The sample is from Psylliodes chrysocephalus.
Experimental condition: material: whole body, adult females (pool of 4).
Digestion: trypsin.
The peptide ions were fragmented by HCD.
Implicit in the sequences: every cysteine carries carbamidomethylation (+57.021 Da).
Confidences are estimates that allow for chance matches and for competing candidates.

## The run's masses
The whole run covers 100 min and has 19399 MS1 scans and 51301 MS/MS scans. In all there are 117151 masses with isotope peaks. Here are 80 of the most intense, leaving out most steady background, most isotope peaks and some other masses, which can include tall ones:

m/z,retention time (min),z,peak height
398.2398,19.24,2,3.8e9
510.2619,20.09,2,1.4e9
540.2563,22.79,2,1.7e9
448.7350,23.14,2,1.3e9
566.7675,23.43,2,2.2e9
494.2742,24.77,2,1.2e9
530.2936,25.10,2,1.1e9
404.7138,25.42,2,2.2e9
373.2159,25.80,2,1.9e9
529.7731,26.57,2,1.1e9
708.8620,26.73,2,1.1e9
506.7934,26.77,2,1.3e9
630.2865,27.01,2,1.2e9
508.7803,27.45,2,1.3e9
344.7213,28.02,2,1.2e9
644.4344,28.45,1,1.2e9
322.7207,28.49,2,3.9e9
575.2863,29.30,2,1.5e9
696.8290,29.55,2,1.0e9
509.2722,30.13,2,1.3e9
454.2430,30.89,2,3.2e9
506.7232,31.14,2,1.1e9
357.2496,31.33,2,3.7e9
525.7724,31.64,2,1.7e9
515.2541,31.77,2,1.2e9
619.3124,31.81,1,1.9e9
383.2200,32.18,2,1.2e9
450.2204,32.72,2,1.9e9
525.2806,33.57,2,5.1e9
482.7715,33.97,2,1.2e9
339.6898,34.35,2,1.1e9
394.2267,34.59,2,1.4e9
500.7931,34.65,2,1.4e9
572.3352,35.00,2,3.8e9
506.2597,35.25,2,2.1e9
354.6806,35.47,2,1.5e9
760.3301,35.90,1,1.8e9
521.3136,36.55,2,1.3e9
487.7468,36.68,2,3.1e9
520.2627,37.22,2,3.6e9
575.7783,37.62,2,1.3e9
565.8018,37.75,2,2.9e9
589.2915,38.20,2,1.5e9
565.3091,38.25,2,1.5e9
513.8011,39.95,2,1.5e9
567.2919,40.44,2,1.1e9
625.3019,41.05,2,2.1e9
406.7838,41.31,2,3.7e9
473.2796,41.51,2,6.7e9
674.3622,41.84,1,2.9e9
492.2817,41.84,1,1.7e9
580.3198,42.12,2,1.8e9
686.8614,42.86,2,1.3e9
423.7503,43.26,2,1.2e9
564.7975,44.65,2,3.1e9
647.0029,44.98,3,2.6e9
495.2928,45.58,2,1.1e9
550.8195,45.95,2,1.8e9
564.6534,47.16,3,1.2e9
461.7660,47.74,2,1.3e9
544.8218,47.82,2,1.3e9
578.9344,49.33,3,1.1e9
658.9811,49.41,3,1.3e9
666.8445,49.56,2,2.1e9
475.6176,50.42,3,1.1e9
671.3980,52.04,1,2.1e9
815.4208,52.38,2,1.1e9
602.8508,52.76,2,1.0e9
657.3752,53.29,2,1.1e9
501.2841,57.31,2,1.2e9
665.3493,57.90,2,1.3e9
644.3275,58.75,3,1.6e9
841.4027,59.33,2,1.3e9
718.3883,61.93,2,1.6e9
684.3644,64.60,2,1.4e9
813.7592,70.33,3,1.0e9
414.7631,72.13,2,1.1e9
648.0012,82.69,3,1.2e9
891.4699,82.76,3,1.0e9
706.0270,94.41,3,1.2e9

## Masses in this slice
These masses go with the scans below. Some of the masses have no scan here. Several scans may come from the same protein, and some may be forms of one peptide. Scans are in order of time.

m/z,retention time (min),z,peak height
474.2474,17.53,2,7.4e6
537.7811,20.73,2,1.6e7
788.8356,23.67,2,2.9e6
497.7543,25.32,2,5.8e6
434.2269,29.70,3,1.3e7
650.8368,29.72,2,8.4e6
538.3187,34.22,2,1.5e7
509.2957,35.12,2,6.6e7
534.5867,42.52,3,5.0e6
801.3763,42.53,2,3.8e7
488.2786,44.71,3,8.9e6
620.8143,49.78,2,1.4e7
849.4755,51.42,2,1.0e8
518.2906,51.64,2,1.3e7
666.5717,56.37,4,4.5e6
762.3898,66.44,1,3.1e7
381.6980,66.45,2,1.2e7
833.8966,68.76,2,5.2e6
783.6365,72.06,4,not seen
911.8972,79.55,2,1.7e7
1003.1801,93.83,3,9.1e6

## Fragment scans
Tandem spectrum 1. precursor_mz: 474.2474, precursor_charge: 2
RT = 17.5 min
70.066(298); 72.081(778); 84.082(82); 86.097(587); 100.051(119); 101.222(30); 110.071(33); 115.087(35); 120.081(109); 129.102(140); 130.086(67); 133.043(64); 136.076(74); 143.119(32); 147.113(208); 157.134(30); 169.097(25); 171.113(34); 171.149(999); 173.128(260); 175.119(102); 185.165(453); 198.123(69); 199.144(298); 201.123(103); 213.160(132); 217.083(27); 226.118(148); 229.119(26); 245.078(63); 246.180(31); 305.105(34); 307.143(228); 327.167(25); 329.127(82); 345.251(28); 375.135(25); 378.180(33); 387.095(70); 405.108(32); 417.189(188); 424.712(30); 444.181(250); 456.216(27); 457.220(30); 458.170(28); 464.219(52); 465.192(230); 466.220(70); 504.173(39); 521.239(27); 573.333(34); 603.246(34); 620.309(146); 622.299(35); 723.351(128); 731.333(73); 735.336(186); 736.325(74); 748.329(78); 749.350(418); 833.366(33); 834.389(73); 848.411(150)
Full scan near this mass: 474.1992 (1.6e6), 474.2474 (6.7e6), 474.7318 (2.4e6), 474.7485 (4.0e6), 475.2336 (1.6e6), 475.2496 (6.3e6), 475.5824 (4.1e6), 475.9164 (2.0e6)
Matched peaks: {"y1": 147.11, "y2": 246.18, "y3": 345.25, "y5": 620.31, "y6": 749.35, "y7": 848.41, "y7^2": 424.71, "b2": 199.14, "b5": 603.25, "y1-18": 129.10, "y1-17": 130.09, "y6-18": 731.33, "a2": 171.15, "internal-CDV": 375.14, "internal-ECD-18": 387.10, "internal-ECD": 405.11, "internal-VECD": 504.17, "imm(V)": 72.08, "imm(K-17)": 84.08, "imm(C(cam))": 133.04}
Leading candidate: VVECDVVK
Estimated confidence: firm, 99%
Also possible: none in contention
Source protein: RNA-binding protein lark (PSYICH_LOCUS10622, A0A9P0GBQ2)

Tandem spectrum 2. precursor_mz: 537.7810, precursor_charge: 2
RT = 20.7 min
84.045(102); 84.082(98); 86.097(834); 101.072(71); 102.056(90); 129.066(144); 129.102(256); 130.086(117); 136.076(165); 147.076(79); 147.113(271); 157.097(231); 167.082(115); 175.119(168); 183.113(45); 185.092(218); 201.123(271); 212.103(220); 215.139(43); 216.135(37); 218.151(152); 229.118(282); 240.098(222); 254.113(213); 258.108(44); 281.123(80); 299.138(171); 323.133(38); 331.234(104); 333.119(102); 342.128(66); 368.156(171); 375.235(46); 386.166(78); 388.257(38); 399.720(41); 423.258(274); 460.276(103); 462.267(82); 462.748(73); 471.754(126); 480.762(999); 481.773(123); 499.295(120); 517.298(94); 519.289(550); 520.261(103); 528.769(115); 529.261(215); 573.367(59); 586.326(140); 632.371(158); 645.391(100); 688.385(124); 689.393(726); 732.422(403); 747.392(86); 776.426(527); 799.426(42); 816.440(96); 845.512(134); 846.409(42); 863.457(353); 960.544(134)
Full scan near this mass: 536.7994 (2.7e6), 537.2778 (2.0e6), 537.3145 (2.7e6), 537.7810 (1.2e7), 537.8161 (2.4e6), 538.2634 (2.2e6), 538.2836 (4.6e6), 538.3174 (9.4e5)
Matched peaks: {"y1": 175.12, "y3": 375.24, "y4": 462.27, "y5": 519.29, "y6": 632.37, "y7": 689.39, "y8": 776.43, "y9": 863.46, "y10^2": 480.76, "b3": 212.10, "b4": 299.14, "b5": 386.17, "y10-18^2": 471.75, "b4-18": 281.12, "b5-18": 368.16, "internal-PS-28": 157.10, "internal-PS-18": 167.08, "internal-SL-18": 183.11, "internal-PS": 185.09, "internal-SL": 201.12, "imm(L/I)": 86.10}
Leading candidate: GGPSSGLGSSLR
Estimated confidence: firm, 99%
Also possible: none in contention
Source protein: RNA-binding protein lark (PSYICH_LOCUS10622, A0A9P0GBQ2)

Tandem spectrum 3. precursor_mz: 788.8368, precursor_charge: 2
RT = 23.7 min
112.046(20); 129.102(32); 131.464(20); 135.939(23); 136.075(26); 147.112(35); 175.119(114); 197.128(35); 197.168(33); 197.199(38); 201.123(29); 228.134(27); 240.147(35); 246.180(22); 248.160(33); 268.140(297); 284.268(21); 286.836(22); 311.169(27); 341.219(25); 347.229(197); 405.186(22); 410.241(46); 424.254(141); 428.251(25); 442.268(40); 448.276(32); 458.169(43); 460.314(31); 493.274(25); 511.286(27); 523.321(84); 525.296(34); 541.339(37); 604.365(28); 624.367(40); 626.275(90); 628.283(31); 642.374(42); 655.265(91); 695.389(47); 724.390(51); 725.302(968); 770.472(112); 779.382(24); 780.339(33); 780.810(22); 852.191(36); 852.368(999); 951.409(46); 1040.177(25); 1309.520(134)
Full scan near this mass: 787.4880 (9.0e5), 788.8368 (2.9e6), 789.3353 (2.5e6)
Matched peaks: {"y1": 175.12, "y4": 626.28, "y6": 852.37, "y11": 1309.52, "y11^2": 655.27, "b2": 268.14, "b7": 725.30, "b9": 951.41, "b4-17": 405.19, "a2": 240.15, "internal-PGMGD": 458.17, "imm(Y)": 136.08}
Leading candidate: [-17.0265]-QRPGMGDPEQCYR
Estimated confidence: tentative, 50%
Also possible: none in contention
Source protein: RNA-binding protein lark (PSYICH_LOCUS10622, A0A9P0GBQ2), if the peptide is right

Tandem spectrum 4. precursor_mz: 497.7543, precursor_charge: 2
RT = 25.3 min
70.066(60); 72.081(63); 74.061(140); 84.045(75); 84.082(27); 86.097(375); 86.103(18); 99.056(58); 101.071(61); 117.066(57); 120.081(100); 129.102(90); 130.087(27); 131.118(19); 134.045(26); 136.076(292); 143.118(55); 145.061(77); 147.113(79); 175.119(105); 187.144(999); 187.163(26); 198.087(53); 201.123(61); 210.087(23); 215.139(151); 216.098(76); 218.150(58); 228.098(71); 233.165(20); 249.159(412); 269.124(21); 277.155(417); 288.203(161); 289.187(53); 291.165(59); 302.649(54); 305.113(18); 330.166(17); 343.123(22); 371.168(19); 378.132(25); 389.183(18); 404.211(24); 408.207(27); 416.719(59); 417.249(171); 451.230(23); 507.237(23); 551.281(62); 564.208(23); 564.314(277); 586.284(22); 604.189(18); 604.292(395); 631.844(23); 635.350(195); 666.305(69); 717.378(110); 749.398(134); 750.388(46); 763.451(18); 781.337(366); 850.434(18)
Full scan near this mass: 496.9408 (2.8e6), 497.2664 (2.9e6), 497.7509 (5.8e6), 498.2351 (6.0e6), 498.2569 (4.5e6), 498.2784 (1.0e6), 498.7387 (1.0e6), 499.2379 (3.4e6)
Matched peaks: {"y1": 175.12, "y2": 288.20, "y3": 417.25, "y4": 564.31, "y5": 635.35, "y6": 749.40, "y7": 850.43, "b2": 145.06, "y7-18^2": 416.72, "b3-18": 228.10, "b4-17": 343.12, "a2": 117.07, "imm(T)": 74.06, "imm(E-18)": 84.05, "imm(L/I)": 86.10, "imm(F)": 120.08}
Leading candidate: GSTNAFELR
Estimated confidence: good, 90%
Also possible: none in contention
Source protein: Thymidylate synthase (PSYICH_LOCUS6536, A0A9P0GDT3)

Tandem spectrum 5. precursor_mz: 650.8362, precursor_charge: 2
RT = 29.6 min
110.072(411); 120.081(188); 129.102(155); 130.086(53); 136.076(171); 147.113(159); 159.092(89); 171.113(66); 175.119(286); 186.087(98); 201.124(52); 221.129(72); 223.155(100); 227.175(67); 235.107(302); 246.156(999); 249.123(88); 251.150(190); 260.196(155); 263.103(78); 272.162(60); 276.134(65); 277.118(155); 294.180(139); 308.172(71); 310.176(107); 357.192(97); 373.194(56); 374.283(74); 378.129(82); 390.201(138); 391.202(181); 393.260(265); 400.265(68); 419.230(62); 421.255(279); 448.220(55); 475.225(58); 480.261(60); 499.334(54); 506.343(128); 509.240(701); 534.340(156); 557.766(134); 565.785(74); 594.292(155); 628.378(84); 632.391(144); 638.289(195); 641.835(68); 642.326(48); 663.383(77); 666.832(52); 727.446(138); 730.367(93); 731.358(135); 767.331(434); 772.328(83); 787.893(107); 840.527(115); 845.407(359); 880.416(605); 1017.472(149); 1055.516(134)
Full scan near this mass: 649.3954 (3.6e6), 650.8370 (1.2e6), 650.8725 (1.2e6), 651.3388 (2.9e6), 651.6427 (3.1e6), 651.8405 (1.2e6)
Matched peaks: {"y1": 175.12, "y2": 246.16, "y4": 475.23, "y5": 638.29, "y6": 767.33, "y7": 880.42, "y8": 1017.47, "y8^2": 509.24, "y9^2": 565.79, "y10^2": 594.29, "b2": 171.11, "b4": 421.26, "b5": 534.34, "b6": 663.38, "b9": 1055.52, "a4": 393.26, "a5": 506.34, "p-18^2": 641.84, "p-17^2": 642.33, "internal-LH-28": 223.16, "internal-LH": 251.15, "internal-GLH": 308.17, "imm(H)": 110.07, "imm(Y)": 136.08}
Leading candidate: LGLHLEYNDAR
Estimated confidence: firm, 99%
Also possible: none in contention
Source protein: Tropomodulin (PSYICH_LOCUS10988, A0A9P0GF19)

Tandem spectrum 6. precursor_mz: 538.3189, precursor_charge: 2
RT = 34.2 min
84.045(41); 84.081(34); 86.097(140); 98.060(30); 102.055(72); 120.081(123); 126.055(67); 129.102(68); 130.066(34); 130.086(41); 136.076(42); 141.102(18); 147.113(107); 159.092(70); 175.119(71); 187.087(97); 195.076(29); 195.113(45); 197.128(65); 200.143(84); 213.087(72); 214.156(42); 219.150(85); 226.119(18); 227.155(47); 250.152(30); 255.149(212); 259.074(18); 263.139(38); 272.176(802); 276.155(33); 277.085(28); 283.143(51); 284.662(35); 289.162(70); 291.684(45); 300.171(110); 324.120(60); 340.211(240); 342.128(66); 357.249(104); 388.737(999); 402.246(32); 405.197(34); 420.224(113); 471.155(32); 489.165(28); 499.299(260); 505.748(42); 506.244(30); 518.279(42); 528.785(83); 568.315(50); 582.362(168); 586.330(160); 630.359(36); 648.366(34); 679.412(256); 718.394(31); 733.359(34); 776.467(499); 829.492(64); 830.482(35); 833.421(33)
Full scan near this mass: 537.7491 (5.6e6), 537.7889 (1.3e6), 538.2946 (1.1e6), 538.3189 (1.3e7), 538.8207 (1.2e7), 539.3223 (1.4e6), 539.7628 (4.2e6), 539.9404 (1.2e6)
Matched peaks: {"y1": 147.11, "y3": 357.25, "y5": 582.36, "y5^2": 291.68, "y6": 679.41, "y6^2": 340.21, "y7": 776.47, "y7^2": 388.74, "b2": 300.17, "y1-18": 129.10, "y1-17": 130.09, "a2": 272.18, "internal-PP": 195.11, "internal-PQ": 226.12, "internal-PPPQ": 420.22, "internal-PPPQPI": 630.36, "imm(Q-17)": 84.05, "imm(K-17)": 84.08, "imm(L/I)": 86.10, "imm(W)": 159.09}
Leading candidate: WIPPPQPIK
Estimated confidence: fair, 80%
Also possible: none in contention
Source protein: Tropomodulin (PSYICH_LOCUS10988, A0A9P0GF19), if the peptide is right

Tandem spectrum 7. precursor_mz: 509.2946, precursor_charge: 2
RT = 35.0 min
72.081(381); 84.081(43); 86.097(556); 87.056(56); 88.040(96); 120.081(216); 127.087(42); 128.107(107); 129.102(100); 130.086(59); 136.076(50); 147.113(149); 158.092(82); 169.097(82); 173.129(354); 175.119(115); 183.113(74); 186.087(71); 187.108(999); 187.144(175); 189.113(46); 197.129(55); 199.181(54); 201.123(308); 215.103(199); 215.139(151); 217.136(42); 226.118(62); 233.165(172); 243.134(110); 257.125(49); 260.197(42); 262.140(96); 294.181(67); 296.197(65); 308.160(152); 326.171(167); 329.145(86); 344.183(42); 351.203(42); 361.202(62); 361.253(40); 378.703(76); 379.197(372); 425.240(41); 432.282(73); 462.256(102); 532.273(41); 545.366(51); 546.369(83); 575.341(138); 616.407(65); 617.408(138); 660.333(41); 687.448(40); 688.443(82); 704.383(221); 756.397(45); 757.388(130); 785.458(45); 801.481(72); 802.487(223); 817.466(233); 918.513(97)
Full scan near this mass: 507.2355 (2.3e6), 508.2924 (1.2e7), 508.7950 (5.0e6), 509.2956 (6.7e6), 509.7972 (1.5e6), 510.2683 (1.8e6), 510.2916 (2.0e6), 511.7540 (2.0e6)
Matched peaks: {"y1": 147.11, "y2": 262.14, "y4": 462.26, "y5": 575.34, "y6": 704.38, "y7": 817.47, "y8": 918.51, "b2": 201.12, "y1-18": 129.10, "y1-17": 130.09, "y3-17": 344.18, "b2-18": 183.11, "b3-18": 296.20, "b4-18": 425.24, "a2": 173.13, "imm(V)": 72.08, "imm(K-17)": 84.08, "imm(L/I)": 86.10, "imm(D)": 88.04}
Leading candidate: VTIEITVDK
Estimated confidence: firm, 99%
Also possible: none in contention
Source protein: Thymidylate synthase (PSYICH_LOCUS6536, A0A9P0GDT3)

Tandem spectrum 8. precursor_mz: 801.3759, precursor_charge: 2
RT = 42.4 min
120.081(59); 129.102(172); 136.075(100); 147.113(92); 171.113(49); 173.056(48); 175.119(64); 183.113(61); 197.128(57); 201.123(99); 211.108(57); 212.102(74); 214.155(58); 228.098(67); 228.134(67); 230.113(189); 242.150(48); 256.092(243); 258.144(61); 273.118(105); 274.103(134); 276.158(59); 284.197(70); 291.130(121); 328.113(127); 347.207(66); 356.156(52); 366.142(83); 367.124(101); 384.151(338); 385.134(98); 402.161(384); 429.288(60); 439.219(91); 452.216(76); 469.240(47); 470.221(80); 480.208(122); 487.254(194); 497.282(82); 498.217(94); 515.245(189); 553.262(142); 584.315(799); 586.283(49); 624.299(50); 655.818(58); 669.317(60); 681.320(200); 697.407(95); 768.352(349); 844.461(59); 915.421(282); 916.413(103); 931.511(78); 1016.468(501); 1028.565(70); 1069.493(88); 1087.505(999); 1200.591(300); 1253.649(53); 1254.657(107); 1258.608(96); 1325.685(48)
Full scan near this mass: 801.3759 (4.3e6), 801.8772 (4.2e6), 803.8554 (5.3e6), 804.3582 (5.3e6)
Matched peaks: {"y1": 175.12, "y4": 487.25, "y5": 584.32, "y6": 697.41, "y7": 844.46, "y8": 931.51, "y11": 1258.61, "y9-17^2": 515.25, "b2-18": 211.11, "a2": 201.12, "imm(F)": 120.08}
Leading candidate: EVDPDDSFLPPSQR
Estimated confidence: firm, 99%
Also possible: none in contention
Source protein: Tropomodulin (PSYICH_LOCUS10988, A0A9P0GF19)

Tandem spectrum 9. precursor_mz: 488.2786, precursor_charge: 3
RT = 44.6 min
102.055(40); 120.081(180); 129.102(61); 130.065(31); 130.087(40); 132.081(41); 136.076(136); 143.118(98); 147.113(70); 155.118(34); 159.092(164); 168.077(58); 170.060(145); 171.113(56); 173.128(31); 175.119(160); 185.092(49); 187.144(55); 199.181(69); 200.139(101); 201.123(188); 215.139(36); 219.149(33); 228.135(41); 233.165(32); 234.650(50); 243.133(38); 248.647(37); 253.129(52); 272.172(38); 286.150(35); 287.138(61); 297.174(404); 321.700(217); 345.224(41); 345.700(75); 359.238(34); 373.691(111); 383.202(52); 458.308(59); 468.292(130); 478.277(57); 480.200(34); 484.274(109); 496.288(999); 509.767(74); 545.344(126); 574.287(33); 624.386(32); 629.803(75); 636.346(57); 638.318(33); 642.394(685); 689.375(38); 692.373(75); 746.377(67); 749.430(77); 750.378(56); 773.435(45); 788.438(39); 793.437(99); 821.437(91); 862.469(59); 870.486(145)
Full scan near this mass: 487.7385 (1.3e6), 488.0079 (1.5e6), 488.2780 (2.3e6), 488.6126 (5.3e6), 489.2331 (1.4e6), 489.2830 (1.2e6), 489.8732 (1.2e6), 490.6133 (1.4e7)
Matched peaks: {"y1": 175.12, "y3": 345.22, "y4": 458.31, "y5": 545.34, "y6": 642.39, "y6^2": 321.70, "y7": 773.44, "y8": 870.49, "y9^2": 484.27, "b2": 286.15, "b3": 383.20, "b4": 496.29, "b4^2": 248.65, "b5^2": 297.17, "b6^2": 345.70, "b7": 821.44, "y6-18": 624.39, "b4-18": 478.28, "b12-17^2": 636.35, "a4": 468.29, "a7": 793.44, "internal-IG-28": 143.12, "internal-IG": 171.11, "internal-SI-28": 173.13, "internal-PS": 185.09, "internal-SI": 201.12, "imm(E)": 102.06}
Leading candidate: REPLPPMPSIGLR
Estimated confidence: firm, 99%
Also possible: none in contention
Source protein: RNA-binding protein lark (PSYICH_LOCUS10622, A0A9P0GBQ2)

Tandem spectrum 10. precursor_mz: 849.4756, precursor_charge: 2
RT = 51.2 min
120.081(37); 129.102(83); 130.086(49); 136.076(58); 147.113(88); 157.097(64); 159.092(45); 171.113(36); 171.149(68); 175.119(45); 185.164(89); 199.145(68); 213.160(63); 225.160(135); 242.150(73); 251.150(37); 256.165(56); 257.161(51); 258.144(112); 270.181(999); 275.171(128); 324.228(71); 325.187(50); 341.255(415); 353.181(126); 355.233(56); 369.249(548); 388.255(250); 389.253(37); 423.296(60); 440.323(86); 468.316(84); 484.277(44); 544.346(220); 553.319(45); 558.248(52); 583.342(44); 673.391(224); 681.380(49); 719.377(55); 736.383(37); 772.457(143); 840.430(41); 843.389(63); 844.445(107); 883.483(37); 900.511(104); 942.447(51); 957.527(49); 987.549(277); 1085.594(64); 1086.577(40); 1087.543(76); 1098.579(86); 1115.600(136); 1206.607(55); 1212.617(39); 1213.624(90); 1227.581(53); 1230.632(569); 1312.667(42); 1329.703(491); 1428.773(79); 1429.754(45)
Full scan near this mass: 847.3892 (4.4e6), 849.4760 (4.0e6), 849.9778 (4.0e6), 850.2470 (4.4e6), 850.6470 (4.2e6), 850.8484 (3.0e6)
Matched peaks: -
Leading candidate: no confident match

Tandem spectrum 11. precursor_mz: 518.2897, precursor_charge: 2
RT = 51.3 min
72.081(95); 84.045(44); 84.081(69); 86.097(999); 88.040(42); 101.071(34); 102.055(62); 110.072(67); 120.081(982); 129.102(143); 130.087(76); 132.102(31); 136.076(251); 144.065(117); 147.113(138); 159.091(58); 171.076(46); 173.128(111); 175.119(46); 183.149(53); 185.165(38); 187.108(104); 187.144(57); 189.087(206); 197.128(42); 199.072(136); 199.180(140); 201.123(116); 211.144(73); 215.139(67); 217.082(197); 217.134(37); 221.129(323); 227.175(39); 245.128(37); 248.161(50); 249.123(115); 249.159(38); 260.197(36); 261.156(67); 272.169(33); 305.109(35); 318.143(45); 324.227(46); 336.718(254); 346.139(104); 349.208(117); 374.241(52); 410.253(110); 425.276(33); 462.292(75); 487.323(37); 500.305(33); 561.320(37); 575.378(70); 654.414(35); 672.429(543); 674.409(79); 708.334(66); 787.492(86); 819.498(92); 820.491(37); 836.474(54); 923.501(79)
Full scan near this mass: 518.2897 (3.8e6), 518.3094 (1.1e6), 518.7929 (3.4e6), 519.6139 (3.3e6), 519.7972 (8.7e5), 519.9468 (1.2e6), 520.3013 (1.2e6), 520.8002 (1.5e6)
Matched peaks: {"y1": 147.11, "y2": 248.16, "y3": 349.21, "y4": 462.29, "y5": 575.38, "y6": 672.43, "y6^2": 336.72, "y7": 819.50, "y7^2": 410.25, "b2": 217.08, "y1-18": 129.10, "y1-17": 130.09, "y6-18": 654.41, "b2-18": 199.07, "b3-18": 346.14, "a1": 88.04, "a2": 189.09, "internal-PL-28": 183.15, "internal-LT-28": 187.14, "internal-LT-18": 197.13, "internal-LL-28": 199.18, "internal-PL": 211.14, "internal-LT": 215.14, "internal-FP-28": 217.13, "internal-TF-28": 221.13, "internal-LL": 227.18, "internal-FP": 245.13, "internal-TF": 249.12, "internal-PLL": 324.23, "internal-PLLT": 425.28, "imm(K-17)": 84.08, "imm(L/I)": 86.10, "imm(F)": 120.08}
Leading candidate: DTFPLLTTK
Estimated confidence: firm, 99%
Also possible: none in contention
Source protein: Thymidylate synthase (PSYICH_LOCUS6536, A0A9P0GDT3)

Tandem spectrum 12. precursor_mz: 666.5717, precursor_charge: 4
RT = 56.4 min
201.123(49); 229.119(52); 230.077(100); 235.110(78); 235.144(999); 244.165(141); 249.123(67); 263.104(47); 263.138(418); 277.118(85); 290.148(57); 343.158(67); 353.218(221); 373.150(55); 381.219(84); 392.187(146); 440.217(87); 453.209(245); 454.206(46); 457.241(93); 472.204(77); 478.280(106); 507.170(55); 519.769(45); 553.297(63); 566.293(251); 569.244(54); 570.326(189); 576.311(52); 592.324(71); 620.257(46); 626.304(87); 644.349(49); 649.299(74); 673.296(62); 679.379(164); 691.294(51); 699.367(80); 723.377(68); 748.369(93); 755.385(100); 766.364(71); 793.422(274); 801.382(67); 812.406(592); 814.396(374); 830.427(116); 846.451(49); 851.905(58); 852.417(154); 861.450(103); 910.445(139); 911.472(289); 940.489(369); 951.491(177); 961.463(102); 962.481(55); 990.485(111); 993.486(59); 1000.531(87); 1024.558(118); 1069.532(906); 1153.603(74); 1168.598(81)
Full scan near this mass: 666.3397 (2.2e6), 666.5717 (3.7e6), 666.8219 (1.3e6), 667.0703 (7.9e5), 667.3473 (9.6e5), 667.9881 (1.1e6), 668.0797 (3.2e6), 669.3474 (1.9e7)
Matched peaks: {"y2": 244.17, "y3": 381.22, "y4": 478.28, "y5": 592.32, "y6": 755.39, "y7": 812.41, "y8": 911.47, "y9": 1024.56, "y10": 1153.60, "y14^2": 801.38, "y15^2": 851.91, "b4": 457.24, "b5": 570.33, "b6": 699.37, "b7": 814.40, "b8": 961.46, "b4-17": 440.22, "b5-17": 553.30, "b12-18^2": 673.30, "internal-DNIE": 472.20, "internal-DDFE": 507.17}
Leading candidate: KVDNIEDFTADDFELVGYNPHPK
Estimated confidence: firm, 99%
Also possible: none in contention
Source protein: Thymidylate synthase (PSYICH_LOCUS6536, A0A9P0GDT3)

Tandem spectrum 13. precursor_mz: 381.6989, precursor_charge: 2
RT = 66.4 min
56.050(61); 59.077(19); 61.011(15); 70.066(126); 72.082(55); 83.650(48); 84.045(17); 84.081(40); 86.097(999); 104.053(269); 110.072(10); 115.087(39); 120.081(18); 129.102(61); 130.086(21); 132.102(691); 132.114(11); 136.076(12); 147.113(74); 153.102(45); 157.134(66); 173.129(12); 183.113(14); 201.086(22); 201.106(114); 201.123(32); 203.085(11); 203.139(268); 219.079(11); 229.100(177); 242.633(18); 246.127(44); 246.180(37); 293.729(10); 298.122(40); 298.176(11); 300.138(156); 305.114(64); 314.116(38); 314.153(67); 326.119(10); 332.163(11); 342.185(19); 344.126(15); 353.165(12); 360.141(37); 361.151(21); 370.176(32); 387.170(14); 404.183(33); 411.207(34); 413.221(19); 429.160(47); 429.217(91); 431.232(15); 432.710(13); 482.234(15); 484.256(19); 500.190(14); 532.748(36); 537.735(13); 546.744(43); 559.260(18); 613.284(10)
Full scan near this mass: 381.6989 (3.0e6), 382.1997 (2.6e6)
Matched peaks: {"y1": 132.10, "y2": 203.14, "y4": 431.23, "b2": 201.12, "b3": 332.16, "b4": 429.22, "y4-18": 413.22, "b2-18": 183.11, "b3-18": 314.15, "b4-18": 411.21, "b6-18": 613.28, "a2": 173.13, "internal-MP-28": 201.11, "internal-MA": 203.09, "internal-SM": 219.08, "internal-MP": 229.10, "internal-PMA": 300.14, "internal-MPM": 360.14, "imm(P)": 70.07, "imm(L/I)": 86.10, "imm(M)": 104.05}
Leading candidate: LSMPMAL
Estimated confidence: good, 95%
Also possible: none in contention
Source protein: Thymidylate synthase (PSYICH_LOCUS6536, A0A9P0GDT3)

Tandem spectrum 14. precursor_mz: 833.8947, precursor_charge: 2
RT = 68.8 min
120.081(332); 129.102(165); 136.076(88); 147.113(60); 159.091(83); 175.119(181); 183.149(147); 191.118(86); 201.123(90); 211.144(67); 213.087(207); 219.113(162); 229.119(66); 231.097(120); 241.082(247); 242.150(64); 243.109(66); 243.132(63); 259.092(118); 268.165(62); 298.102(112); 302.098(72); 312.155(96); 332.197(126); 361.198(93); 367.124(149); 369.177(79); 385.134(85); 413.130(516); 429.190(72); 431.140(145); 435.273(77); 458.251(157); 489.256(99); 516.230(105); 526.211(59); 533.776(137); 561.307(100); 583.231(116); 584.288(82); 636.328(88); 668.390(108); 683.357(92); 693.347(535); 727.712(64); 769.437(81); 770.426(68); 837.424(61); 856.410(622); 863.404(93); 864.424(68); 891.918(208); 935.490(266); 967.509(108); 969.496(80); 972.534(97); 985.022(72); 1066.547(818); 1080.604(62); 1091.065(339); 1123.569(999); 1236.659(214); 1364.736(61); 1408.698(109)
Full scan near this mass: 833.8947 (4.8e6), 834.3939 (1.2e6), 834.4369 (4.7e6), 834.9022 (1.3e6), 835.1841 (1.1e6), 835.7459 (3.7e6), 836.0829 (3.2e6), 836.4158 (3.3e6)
Matched peaks: {"y1": 175.12, "y2": 361.20, "y3": 489.26, "y4": 636.33, "y5": 693.35, "y6": 856.41, "y7": 969.50, "y8": 1066.55, "y8^2": 533.78, "y9": 1123.57, "y10": 1236.66, "y12": 1408.70, "b2": 259.09, "b4": 431.14, "b2-18": 241.08, "b3-18": 298.10, "b4-18": 413.13, "b5-18": 526.21, "b6-18": 583.23, "a2": 231.10, "internal-PI-28": 183.15, "internal-DL-28": 201.12, "internal-PI": 211.14, "internal-DL": 229.12, "internal-LGP": 268.17, "internal-EGD": 302.10, "imm(F)": 120.08, "imm(Y)": 136.08, "imm(W)": 159.09}
Leading candidate: EEGDLGPIYGFQWR
Estimated confidence: firm, 99%
Also possible: none in contention
Source protein: Thymidylate synthase (PSYICH_LOCUS6536, A0A9P0GDT3)

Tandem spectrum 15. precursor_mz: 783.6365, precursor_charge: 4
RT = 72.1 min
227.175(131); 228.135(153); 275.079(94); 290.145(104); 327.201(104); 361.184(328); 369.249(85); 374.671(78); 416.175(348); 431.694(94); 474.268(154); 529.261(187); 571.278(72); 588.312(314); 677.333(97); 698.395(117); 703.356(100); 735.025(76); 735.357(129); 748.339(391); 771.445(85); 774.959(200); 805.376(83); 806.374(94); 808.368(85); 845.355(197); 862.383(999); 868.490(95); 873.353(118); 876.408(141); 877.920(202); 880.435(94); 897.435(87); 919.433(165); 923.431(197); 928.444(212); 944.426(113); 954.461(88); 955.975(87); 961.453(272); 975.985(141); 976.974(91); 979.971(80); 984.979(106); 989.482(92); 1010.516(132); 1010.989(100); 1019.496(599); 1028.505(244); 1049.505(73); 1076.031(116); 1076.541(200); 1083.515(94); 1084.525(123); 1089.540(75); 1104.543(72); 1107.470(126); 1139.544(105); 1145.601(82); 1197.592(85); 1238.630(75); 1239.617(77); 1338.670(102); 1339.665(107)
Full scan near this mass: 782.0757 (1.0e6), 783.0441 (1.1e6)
Matched peaks: {"y2": 290.15, "y3": 361.18, "y4": 474.27, "y5": 588.31, "y6": 748.34, "y6^2": 374.67, "y7": 862.38, "y7^2": 431.69, "y8": 961.45, "b3": 416.18, "b4": 529.26, "b6": 805.38, "b7": 876.41, "b8": 989.48, "b15^2": 877.92, "b16^2": 928.44, "b17^2": 984.98, "b18^2": 1028.51, "y5-17": 571.28, "y7-17": 845.36, "y8-17": 944.43, "y17-17^2": 976.97, "b16-18^2": 919.43, "b17-18^2": 975.99, "b18-18^2": 1019.50, "b19-18^2": 1076.03, "b19-17^2": 1076.54, "internal-LN": 228.14, "internal-NC": 275.08, "internal-LVN": 327.20, "b6 13C": 806.37}
Leading candidate: MFHLFEALNGNTHLETLSLVNCNLADR isolated at M+2
Estimated confidence: firm, 99%
Also possible: none in contention
Source protein: Tropomodulin (PSYICH_LOCUS10988, A0A9P0GF19)

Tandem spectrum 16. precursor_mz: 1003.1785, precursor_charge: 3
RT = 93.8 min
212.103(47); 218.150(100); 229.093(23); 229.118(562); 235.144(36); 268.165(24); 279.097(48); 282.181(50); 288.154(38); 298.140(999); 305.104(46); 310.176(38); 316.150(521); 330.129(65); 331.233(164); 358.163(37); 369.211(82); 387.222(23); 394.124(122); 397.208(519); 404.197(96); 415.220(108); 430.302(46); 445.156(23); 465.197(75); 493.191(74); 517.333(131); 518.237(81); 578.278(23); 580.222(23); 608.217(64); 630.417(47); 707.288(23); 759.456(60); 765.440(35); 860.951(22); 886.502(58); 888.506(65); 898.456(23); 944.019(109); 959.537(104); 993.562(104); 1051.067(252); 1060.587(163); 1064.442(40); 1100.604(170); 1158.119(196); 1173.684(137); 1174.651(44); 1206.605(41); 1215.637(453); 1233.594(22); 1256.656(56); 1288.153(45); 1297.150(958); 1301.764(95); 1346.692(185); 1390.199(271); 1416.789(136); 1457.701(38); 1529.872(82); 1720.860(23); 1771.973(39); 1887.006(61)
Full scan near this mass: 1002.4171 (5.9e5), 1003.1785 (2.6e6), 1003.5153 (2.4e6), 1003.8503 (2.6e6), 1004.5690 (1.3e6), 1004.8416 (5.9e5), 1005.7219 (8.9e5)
Matched peaks: {"y2": 218.15, "y3": 331.23, "y4": 430.30, "y5": 517.33, "y6": 630.42, "y7": 759.46, "y8": 888.51, "y9": 959.54, "y10": 1060.59, "y11": 1173.68, "y12": 1301.76, "y13": 1416.79, "y14": 1529.87, "y14^2": 765.44, "y16": 1771.97, "y16^2": 886.50, "y17": 1887.01, "y17^2": 944.02, "y18^2": 993.56, "y19^2": 1051.07, "y20^2": 1100.60, "y21^2": 1158.12, "y22^2": 1215.64, "y23^2": 1297.15, "y24^2": 1346.69, "y25^2": 1390.20, "b2": 229.12, "b3": 316.15, "b4": 415.22, "b5": 578.28, "y22-18^2": 1206.61, "y23-18^2": 1288.15, "b3-18": 298.14, "b4-18": 397.21, "a3": 288.15, "a4": 387.22, "internal-YD": 279.10, "internal-DDV": 330.13, "internal-DEL": 358.16, "internal-YDD": 394.12, "internal-DDVD": 445.16, "internal-SVYD": 465.20, "internal-VYDD": 493.19}
Leading candidate: DLSVYDDVDVDELLDKLTAEEISVLAK
Estimated confidence: firm, 99%
Also possible: none in contention
Source protein: Tropomodulin (PSYICH_LOCUS10988, A0A9P0GF19)

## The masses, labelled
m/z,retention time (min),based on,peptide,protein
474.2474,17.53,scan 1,VVECDVVK,RNA-binding protein lark (A0A9P0GBQ2)
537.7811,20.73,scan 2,GGPSSGLGSSLR,RNA-binding protein lark (A0A9P0GBQ2)
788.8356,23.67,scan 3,[-17.0265]-QRPGMGDPEQCYR (only a guess),"RNA-binding protein lark (A0A9P0GBQ2), if the peptide is right"
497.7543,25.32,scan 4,GSTNAFELR,Thymidylate synthase (A0A9P0GDT3)
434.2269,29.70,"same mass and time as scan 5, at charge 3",LGLHLEYNDAR,Tropomodulin (A0A9P0GF19)
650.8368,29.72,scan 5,LGLHLEYNDAR,Tropomodulin (A0A9P0GF19)
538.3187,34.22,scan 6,WIPPPQPIK (uncertain),"Tropomodulin (A0A9P0GF19), if the peptide is right"
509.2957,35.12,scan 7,VTIEITVDK,Thymidylate synthase (A0A9P0GDT3)
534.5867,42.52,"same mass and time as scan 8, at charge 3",EVDPDDSFLPPSQR,Tropomodulin (A0A9P0GF19)
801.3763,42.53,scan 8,EVDPDDSFLPPSQR,Tropomodulin (A0A9P0GF19)
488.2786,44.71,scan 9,REPLPPMPSIGLR,RNA-binding protein lark (A0A9P0GBQ2)
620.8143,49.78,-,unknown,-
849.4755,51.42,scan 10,unknown,-
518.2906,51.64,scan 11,DTFPLLTTK,Thymidylate synthase (A0A9P0GDT3)
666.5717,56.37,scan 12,KVDNIEDFTADDFELVGYNPHPK,Thymidylate synthase (A0A9P0GDT3)
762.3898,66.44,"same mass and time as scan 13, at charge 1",LSMPMAL,Thymidylate synthase (A0A9P0GDT3)
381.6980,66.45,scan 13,LSMPMAL,Thymidylate synthase (A0A9P0GDT3)
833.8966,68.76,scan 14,EEGDLGPIYGFQWR,Thymidylate synthase (A0A9P0GDT3)
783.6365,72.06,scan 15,MFHLFEALNGNTHLETLSLVNCNLADR isolated at M+2,Tropomodulin (A0A9P0GF19)
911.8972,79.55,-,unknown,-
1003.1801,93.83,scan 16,DLSVYDDVDVDELLDKLTAEEISVLAK,Tropomodulin (A0A9P0GF19)

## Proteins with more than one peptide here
- Scans 1, 2 and 9: 3 peptides of RNA-binding protein lark (PSYICH_LOCUS10622, A0A9P0GBQ2). These scans cover residues 36-43 and 278-302 of its 362 residues. Scan 3 may belong here too.
- Scans 4, 7, 11, 12, 13 and 14: 6 peptides of Thymidylate synthase (PSYICH_LOCUS6536, A0A9P0GDT3). These scans cover residues 69-77, 141-149, 166-174, 199-212 and 356-385 of its 385 residues.
- Scans 5, 8, 15 and 16: 4 peptides of Tropomodulin (PSYICH_LOCUS10988, A0A9P0GF19). These scans cover residues 49-89, 258-284 and 361-371 of its 407 residues. Scan 6 may belong here too.